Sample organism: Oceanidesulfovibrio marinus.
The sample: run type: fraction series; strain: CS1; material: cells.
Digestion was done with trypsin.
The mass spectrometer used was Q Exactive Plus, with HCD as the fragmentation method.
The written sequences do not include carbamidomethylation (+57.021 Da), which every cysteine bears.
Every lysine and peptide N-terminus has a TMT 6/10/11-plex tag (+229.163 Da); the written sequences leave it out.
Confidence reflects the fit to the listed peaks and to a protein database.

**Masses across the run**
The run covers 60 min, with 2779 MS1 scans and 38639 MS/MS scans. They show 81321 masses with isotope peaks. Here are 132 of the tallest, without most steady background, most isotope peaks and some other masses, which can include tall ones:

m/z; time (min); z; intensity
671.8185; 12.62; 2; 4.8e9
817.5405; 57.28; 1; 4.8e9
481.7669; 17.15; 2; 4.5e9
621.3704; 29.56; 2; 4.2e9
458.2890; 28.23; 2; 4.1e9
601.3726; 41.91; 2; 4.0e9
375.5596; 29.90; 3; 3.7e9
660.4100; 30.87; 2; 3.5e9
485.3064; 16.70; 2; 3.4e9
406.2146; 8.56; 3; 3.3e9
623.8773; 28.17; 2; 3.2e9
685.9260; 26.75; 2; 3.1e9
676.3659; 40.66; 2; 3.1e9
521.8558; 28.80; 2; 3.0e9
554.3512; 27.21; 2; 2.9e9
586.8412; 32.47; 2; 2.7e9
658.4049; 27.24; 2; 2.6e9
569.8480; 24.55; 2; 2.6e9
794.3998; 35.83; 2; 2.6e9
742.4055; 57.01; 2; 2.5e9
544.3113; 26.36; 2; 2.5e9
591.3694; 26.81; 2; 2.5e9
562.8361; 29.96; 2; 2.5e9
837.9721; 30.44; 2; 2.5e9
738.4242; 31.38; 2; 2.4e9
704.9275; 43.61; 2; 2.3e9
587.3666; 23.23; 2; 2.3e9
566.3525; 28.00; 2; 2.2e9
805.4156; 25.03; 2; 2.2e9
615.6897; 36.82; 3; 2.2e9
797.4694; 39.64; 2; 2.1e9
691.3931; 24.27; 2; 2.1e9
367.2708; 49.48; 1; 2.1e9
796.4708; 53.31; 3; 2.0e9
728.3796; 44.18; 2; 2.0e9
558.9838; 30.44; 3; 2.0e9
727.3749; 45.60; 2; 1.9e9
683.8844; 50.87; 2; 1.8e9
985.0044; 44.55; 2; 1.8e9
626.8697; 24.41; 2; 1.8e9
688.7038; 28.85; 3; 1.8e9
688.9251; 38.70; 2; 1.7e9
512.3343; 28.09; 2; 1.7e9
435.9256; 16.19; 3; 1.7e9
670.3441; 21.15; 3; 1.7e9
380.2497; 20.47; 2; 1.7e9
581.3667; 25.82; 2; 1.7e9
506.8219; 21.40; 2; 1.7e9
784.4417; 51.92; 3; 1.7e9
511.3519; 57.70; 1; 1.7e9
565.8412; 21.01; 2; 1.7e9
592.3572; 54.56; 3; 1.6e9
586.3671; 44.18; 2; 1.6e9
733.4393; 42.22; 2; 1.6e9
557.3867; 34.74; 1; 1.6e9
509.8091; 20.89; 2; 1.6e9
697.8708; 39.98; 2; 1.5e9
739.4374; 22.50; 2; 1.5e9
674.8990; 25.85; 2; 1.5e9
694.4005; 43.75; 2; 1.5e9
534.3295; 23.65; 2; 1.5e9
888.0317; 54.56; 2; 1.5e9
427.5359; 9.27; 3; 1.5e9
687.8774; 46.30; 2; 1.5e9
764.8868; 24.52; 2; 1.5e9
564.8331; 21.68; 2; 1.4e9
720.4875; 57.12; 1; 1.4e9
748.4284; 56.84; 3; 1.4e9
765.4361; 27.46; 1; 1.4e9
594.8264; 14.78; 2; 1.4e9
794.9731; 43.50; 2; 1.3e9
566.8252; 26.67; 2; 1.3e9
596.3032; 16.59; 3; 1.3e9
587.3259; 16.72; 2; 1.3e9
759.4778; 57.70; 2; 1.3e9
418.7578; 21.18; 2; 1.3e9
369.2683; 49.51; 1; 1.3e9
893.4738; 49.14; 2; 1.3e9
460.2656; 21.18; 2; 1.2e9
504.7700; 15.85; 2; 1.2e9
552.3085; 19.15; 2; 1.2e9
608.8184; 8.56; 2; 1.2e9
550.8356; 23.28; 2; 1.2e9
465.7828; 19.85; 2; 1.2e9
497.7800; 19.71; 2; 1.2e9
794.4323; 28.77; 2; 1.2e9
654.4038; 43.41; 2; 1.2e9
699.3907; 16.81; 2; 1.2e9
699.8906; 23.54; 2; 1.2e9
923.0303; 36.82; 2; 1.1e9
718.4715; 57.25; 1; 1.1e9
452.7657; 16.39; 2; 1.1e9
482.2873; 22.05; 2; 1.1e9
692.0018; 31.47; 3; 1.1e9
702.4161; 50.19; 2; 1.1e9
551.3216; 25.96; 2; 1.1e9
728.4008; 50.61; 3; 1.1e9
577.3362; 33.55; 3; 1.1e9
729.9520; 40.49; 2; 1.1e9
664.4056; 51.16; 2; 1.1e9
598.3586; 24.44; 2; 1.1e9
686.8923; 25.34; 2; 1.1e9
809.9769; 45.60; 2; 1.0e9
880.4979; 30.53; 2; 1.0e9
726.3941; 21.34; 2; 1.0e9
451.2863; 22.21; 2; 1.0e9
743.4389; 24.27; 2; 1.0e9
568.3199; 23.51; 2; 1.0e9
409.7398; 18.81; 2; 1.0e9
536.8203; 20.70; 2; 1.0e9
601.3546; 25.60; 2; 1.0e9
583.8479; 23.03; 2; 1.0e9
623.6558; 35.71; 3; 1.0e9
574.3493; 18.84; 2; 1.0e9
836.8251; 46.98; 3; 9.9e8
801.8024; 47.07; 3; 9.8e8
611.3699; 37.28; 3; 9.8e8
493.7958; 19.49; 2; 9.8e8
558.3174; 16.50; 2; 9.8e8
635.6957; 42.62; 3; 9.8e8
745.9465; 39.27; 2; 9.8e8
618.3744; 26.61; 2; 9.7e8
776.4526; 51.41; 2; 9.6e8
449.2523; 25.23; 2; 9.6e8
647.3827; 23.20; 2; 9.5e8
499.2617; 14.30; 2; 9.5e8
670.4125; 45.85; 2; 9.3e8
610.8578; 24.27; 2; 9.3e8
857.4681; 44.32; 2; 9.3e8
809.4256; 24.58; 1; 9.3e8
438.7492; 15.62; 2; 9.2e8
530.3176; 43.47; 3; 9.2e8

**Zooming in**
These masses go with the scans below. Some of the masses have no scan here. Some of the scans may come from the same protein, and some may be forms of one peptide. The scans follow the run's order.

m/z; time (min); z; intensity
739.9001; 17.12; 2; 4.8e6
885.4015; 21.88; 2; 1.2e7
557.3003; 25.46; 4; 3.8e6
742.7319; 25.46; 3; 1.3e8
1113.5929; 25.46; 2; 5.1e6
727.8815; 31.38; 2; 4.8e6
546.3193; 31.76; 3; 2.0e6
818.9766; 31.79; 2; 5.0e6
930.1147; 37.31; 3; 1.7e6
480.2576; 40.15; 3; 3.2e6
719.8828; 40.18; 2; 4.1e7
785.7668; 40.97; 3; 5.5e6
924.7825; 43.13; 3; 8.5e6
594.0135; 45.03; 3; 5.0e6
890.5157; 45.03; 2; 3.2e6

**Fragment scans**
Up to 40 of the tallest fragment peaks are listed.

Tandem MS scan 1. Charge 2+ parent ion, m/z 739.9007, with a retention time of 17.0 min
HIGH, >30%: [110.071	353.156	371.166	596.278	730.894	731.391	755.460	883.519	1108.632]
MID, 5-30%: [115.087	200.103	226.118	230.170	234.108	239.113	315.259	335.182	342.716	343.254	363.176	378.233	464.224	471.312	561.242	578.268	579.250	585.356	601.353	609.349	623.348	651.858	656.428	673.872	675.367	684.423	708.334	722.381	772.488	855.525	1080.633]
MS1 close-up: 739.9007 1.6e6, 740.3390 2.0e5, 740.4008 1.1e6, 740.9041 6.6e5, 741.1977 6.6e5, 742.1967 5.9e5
Rank 1: IGAGGVAQPQHTN (99%)
From: Flagellar hook protein FlgE (DQK91_02065, A0A6P1ZQF5)
Assigned peaks: [(110.07, "imm H"), (200.10, "int. AQ"), (226.12, "int. QP"), (230.17, "intact tag"), (234.11, "y2"), (239.11, "int. HT"), (315.26, "a1"), (343.25, "b1"), (353.16, "y3-H2O"), (363.18, "int. PQH"), (371.17, "y3"), (464.22, "int. PQHT"), (471.31, "b3"), (578.27, "y5-H2O"), (579.25, "y5-NH3"), (585.36, "b5"), (596.28, "y5"), (623.35, "b11 2+"), (656.43, "a6"), (673.87, "b12 2+"), (684.42, "b6"), (730.89, "precursor-H2O 2+"), (731.39, "precursor-NH3 2+"), (755.46, "b7"), (855.53, "a8"), (883.52, "b8"), (1080.63, "a10"), (1108.63, "b10")]

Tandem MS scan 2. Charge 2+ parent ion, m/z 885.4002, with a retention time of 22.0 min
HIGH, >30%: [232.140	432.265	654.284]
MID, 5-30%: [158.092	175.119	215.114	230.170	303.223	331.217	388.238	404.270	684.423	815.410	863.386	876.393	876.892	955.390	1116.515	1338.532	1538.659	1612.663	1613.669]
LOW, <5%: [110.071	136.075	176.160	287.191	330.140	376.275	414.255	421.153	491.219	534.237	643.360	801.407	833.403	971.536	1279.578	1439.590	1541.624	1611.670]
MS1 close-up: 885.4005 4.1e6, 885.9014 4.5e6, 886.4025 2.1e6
Rank 1: TTPNGDWDYGSDGR (99%)
From: Flagellar hook protein FlgE (DQK91_02065, A0A6P1ZQF5)
Assigned peaks: [(136.08, "imm Y"), (158.09, "y1-NH3"), (175.12, "y1"), (215.11, "y2-NH3"), (230.17, "intact tag"), (232.14, "y2"), (303.22, "a1"), (330.14, "y3-NH3"), (331.22, "b1"), (404.27, "a2"), (414.26, "b2-H2O"), (432.27, "b2"), (491.22, "y5"), (643.36, "b4"), (654.28, "y6"), (815.41, "b6"), (876.39, "precursor-H2O 2+"), (876.89, "precursor-NH3 2+"), (955.39, "y8"), (1116.52, "b8"), (1279.58, "b9"), (1338.53, "y12"), (1439.59, "y13"), (1538.66, "b12")]

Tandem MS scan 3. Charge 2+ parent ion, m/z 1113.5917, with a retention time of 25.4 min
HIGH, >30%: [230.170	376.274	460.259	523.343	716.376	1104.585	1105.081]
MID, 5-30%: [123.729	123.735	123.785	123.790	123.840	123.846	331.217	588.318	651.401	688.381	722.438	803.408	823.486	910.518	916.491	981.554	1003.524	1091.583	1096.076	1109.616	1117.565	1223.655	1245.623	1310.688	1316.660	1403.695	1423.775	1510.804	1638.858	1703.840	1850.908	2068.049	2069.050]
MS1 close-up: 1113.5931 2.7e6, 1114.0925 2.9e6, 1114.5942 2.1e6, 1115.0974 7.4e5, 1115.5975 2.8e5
Rank 1: TEQQSLSNQASTAQFK (99%)
From: Flagellar motor switch protein FliN (fliN, A0A6P1ZJV5)
Assigned peaks: [(230.17, "intact tag"), (331.22, "b1"), (376.27, "y1"), (460.26, "b2"), (523.34, "y2"), (588.32, "b3"), (651.40, "y3"), (688.38, "a4"), (716.38, "b4"), (722.44, "y4"), (803.41, "b5"), (823.49, "y5"), (910.52, "y6"), (916.49, "b6"), (981.55, "y7"), (1003.52, "b7"), (1104.59, "precursor-H2O 2+"), (1105.08, "precursor-NH3 2+"), (1109.62, "y8"), (1117.57, "b8"), (1223.66, "y9"), (1245.62, "b9"), (1310.69, "y10"), (1316.66, "b10"), (1403.70, "b11"), (1423.78, "y11"), (1510.80, "y12"), (1638.86, "y13"), (1703.84, "b14"), (1850.91, "b15")]

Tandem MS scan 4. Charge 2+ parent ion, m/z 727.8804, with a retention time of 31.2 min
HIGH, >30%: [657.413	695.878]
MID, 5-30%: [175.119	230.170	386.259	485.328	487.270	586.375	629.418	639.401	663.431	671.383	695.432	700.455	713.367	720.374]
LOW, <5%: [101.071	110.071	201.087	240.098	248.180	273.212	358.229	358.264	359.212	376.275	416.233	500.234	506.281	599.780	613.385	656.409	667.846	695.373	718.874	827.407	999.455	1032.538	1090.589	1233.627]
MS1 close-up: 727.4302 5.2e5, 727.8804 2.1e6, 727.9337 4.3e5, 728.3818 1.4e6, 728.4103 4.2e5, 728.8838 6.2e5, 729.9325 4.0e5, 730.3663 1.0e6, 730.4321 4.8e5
Rank 1: EFVDM[Oxidation]IATQR (90%)
From: Flagellar hook protein FlgE (DQK91_02065, A0A6P1ZQF5)
Assigned peaks: [(101.07, "imm Q"), (175.12, "y1"), (230.17, "intact tag"), (359.21, "b1"), (506.28, "b2"), (671.38, "y6-CH4SO"), (695.88, "precursor-CH4SO 2+"), (718.87, "precursor-H2O 2+"), (720.37, "b4")]

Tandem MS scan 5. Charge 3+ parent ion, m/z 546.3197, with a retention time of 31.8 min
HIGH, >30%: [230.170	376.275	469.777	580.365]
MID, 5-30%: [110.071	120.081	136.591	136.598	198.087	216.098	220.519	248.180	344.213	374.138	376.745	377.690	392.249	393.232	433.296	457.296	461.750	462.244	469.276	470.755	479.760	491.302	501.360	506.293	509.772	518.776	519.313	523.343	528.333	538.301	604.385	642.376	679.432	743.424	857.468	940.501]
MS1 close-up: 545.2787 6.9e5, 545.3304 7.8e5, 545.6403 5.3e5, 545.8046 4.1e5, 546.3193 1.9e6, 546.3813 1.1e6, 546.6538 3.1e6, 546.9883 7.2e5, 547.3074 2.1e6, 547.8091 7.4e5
Rank 1: NIANTNTVGFK (99%)
From: Flagellar hook protein FlgE (DQK91_02065, A0A6P1ZQF5)
Assigned peaks: [(120.08, "imm F"), (198.09, "int. NT-H2O"), (216.10, "int. NT"), (230.17, "intact tag"), (344.21, "b1"), (376.28, "y1"), (457.30, "b2"), (523.34, "y2"), (528.33, "b3"), (580.37, "y3"), (642.38, "b4"), (679.43, "y4"), (743.42, "b5"), (857.47, "b6"), (940.50, "b7-H2O")]

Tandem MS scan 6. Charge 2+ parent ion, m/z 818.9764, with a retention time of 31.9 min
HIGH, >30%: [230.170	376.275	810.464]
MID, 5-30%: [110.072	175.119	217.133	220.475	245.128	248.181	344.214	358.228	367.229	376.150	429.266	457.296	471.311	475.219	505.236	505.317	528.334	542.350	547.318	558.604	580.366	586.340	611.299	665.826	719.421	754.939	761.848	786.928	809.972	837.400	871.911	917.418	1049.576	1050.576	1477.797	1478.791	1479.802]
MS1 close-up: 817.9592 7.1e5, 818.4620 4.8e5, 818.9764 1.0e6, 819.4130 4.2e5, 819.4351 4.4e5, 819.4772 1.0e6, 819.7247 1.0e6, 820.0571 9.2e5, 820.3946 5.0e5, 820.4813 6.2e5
Same neutral mass as scan 5, at another charge and at about the same time. Shared peaks include that scan's b1, b2, b3, y1 and y3.
Rank 1: NIANTNTVGFK (99%)
From: Flagellar hook protein FlgE (DQK91_02065, A0A6P1ZQF5)
Assigned peaks: [(230.17, "intact tag"), (344.21, "b1"), (376.28, "y1"), (457.30, "b2"), (528.33, "b3"), (580.37, "y3"), (809.97, "precursor-H2O 2+"), (810.46, "precursor-NH3 2+")]

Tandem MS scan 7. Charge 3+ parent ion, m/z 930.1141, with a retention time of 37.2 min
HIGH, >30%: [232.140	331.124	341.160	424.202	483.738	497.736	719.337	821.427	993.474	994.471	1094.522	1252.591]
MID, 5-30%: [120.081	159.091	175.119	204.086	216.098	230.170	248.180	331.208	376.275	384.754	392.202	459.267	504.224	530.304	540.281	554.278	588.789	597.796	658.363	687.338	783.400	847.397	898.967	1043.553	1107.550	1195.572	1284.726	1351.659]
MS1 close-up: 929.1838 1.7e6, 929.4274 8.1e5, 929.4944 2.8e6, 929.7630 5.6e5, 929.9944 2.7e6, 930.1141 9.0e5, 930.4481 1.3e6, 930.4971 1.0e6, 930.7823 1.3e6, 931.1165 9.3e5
Rank 1: M[Oxidation]HFADFISQDVGTTGDYQAQVGR (99%)
From: Flagellar hook protein FlgE (DQK91_02065, A0A6P1ZQF5)
Assigned peaks: [(120.08, "imm F"), (175.12, "y1"), (216.10, "int. SQ"), (230.17, "intact tag"), (232.14, "y2"), (331.12, "int. SQD"), (331.21, "y3"), (424.20, "b5 2+"), (459.27, "y4"), (497.74, "b6 2+"), (530.30, "y5"), (554.28, "b7 2+"), (588.79, "b8-H2O 2+"), (597.80, "b8 2+"), (658.36, "y6"), (719.34, "b10 2+"), (783.40, "b5-CH4SO"), (821.43, "y7"), (847.40, "b5"), (993.47, "y9"), (994.47, "b6"), (1043.55, "b7-CH4SO"), (1094.52, "y10"), (1107.55, "b7"), (1195.57, "y11"), (1252.59, "y12"), (1351.66, "y13")]

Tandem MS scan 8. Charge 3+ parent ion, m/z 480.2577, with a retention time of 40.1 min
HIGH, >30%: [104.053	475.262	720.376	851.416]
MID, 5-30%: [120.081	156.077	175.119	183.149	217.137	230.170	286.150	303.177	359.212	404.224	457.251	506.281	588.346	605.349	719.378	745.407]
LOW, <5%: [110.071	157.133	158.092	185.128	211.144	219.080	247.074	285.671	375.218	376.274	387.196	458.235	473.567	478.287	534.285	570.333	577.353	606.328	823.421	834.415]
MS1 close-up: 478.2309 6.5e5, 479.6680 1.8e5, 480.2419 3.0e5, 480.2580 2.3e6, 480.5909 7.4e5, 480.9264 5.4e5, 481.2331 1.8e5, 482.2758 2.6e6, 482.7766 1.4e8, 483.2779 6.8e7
Against scan 4, the neutral mass is about 15.99 Da lighter. Shared peaks include that scan's b1, b2, b4 and y1.
Rank 1: EFVDMIATQR (99%)
From: Flagellar hook protein FlgE (DQK91_02065, A0A6P1ZQF5)
Assigned peaks: [(104.05, "imm M"), (120.08, "imm F"), (157.13, "int. IA-CO"), (158.09, "y1-NH3"), (175.12, "y1"), (185.13, "int. IA"), (219.08, "int. DM-CO"), (230.17, "intact tag"), (247.07, "int. DM"), (285.67, "y5-H2O 2+"), (286.15, "y2-NH3"), (303.18, "y2"), (359.21, "b1"), (387.20, "y3-NH3"), (404.22, "y3"), (457.25, "y4-H2O"), (458.24, "y4-NH3"), (475.26, "y4"), (478.29, "a2"), (506.28, "b2"), (570.33, "y5-H2O"), (577.35, "a3"), (588.35, "y5"), (605.35, "b3"), (720.38, "b4"), (823.42, "a5"), (834.42, "y7"), (851.42, "b5")]

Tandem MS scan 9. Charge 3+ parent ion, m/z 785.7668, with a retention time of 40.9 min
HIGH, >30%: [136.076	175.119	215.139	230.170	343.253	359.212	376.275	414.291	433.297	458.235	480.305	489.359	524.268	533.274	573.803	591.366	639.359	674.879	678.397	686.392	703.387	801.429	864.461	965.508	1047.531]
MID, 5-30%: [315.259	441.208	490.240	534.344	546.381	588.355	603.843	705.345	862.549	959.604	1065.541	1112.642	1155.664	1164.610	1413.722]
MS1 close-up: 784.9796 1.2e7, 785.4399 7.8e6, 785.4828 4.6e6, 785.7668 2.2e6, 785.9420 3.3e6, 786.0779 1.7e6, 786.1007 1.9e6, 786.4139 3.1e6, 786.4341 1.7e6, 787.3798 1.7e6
Rank 1: AVAQSDYTVLITGESGTGK (99%)
From: Sigma-54-dependent Fis family transcriptional regulator (DQK91_12770, A0A6P1ZFT8)
Assigned peaks: [(136.08, "imm Y"), (230.17, "intact tag"), (376.28, "y1"), (433.30, "y2"), (534.34, "y3"), (591.37, "y4"), (678.40, "y5"), (801.43, "b6"), (864.46, "y7"), (965.51, "y8"), (1047.53, "b8-H2O"), (1065.54, "b8"), (1164.61, "b9")]

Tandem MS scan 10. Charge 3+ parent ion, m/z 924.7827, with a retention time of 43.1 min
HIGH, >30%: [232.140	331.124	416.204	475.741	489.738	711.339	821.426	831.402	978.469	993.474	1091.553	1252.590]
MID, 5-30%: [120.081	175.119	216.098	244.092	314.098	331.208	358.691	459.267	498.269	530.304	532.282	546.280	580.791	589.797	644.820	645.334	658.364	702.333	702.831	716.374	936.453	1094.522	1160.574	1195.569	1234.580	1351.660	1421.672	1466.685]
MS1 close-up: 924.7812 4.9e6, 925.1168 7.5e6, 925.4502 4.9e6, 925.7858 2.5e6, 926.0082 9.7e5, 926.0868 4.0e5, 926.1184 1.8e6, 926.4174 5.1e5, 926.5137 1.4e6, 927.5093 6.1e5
Against scan 7, this peptide measures about 15.99 Da lighter. The peaks in common include that scan's y5, y6, y7, y9, y10, y11, y12 and y13. Moved by the same mass, divided by the ion's charge: that scan's b5 to 831.40, b5 2+ to 416.20, b6 to 978.47, b6 2+ to 489.74, b7 to 1091.55.
Rank 1: MHFADFISQDVGTTGDYQAQVGR (99%)
From: Flagellar hook protein FlgE (DQK91_02065, A0A6P1ZQF5)
Assigned peaks: [(120.08, "imm F"), (175.12, "y1"), (216.10, "int. SQ"), (232.14, "y2"), (244.09, "int. QD"), (331.12, "int. SQD"), (331.21, "y3"), (358.69, "b4 2+"), (416.20, "b5 2+"), (459.27, "y4"), (489.74, "b6 2+"), (498.27, "b2"), (530.30, "y5"), (546.28, "b7 2+"), (580.79, "b8-H2O 2+"), (589.80, "b8 2+"), (644.82, "b9-H2O 2+"), (645.33, "b3"), (658.36, "y6"), (702.33, "b10-H2O 2+"), (702.83, "b10-NH3 2+"), (711.34, "b10 2+"), (716.37, "b4"), (821.43, "y7"), (831.40, "b5"), (936.45, "y8"), (978.47, "b6"), (993.47, "y9"), (1091.55, "b7"), (1094.52, "y10"), (1160.57, "b8-H2O"), (1195.57, "y11"), (1234.58, "y12-H2O"), (1252.59, "y12"), (1351.66, "y13"), (1421.67, "b10"), (1466.69, "y14")]

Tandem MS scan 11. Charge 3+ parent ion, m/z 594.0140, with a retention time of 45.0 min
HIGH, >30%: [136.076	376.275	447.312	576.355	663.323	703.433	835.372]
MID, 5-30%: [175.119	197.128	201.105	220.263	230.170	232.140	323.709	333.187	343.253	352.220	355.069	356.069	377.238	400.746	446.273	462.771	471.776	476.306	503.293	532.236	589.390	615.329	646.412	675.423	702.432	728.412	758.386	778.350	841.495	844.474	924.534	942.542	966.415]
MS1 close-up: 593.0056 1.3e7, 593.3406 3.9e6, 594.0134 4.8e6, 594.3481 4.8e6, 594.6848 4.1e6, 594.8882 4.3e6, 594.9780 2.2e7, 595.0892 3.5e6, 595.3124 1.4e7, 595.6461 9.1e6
Rank 1: QAGEILTYVEAK (99%)
From: Flagellar motility protein MotE, a chaperone for MotC folding (E8L03_14140, A0ABX6NIM1)
Assigned peaks: [(136.08, "imm Y"), (230.17, "intact tag"), (376.28, "y1"), (447.31, "y2"), (576.36, "y3"), (615.33, "b4"), (675.42, "y4"), (728.41, "b5"), (841.50, "b6"), (924.53, "b7-H2O"), (942.54, "b7")]
Looks chimeric with: FVIGGPM[Oxidation]GDCGLTGR, 3+, precursor 594.64. Ions: y1 175.12, y2 232.14, y3 333.19, y4 446.27, b2 476.31, y5 503.29, b3 589.39, b4 646.41, y6 663.32, b5 703.43, y7 778.35, y8 835.37

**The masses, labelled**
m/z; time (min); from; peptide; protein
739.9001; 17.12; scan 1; IGAGGVAQPQHTN; Flagellar hook protein FlgE (A0A6P1ZQF5)
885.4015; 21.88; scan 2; TTPNGDWDYGSDGR; Flagellar hook protein FlgE (A0A6P1ZQF5)
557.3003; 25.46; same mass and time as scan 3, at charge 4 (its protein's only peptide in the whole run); TEQQSLSNQASTAQFK; fliN (rests on one peptide)
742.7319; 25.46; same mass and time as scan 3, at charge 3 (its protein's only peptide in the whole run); TEQQSLSNQASTAQFK; fliN (rests on one peptide)
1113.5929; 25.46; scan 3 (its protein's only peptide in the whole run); TEQQSLSNQASTAQFK; fliN (rests on one peptide)
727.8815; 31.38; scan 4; EFVDM[Oxidation]IATQR; Flagellar hook protein FlgE (A0A6P1ZQF5)
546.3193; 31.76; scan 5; NIANTNTVGFK; Flagellar hook protein FlgE (A0A6P1ZQF5)
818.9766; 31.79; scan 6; NIANTNTVGFK; Flagellar hook protein FlgE (A0A6P1ZQF5)
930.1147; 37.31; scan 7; M[Oxidation]HFADFISQDVGTTGDYQAQVGR; Flagellar hook protein FlgE (A0A6P1ZQF5)
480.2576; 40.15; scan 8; EFVDMIATQR; Flagellar hook protein FlgE (A0A6P1ZQF5)
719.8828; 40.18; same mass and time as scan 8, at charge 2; EFVDMIATQR; Flagellar hook protein FlgE (A0A6P1ZQF5)
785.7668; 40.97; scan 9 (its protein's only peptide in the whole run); AVAQSDYTVLITGESGTGK; Sigma-54-dependent Fis family transcriptional regulator (A0A6P1ZFT8) (rests on one peptide)
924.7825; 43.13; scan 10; MHFADFISQDVGTTGDYQAQVGR; Flagellar hook protein FlgE (A0A6P1ZQF5)
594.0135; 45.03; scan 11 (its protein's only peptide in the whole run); QAGEILTYVEAK; Flagellar motility protein MotE, a chaperone for MotC folding (A0ABX6NIM1) (rests on one peptide)
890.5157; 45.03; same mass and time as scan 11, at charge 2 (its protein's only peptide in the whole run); QAGEILTYVEAK; Flagellar motility protein MotE, a chaperone for MotC folding (A0ABX6NIM1) (rests on one peptide)

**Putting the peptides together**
- Scans 1, 2, 4, 5, 6, 7, 8 and 10: 5 peptides of Flagellar hook protein FlgE (DQK91_02065, A0A6P1ZQF5). These scans cover residues 27-37, 41-63, 169-181, 385-398 and 532-541 of its 565 residues.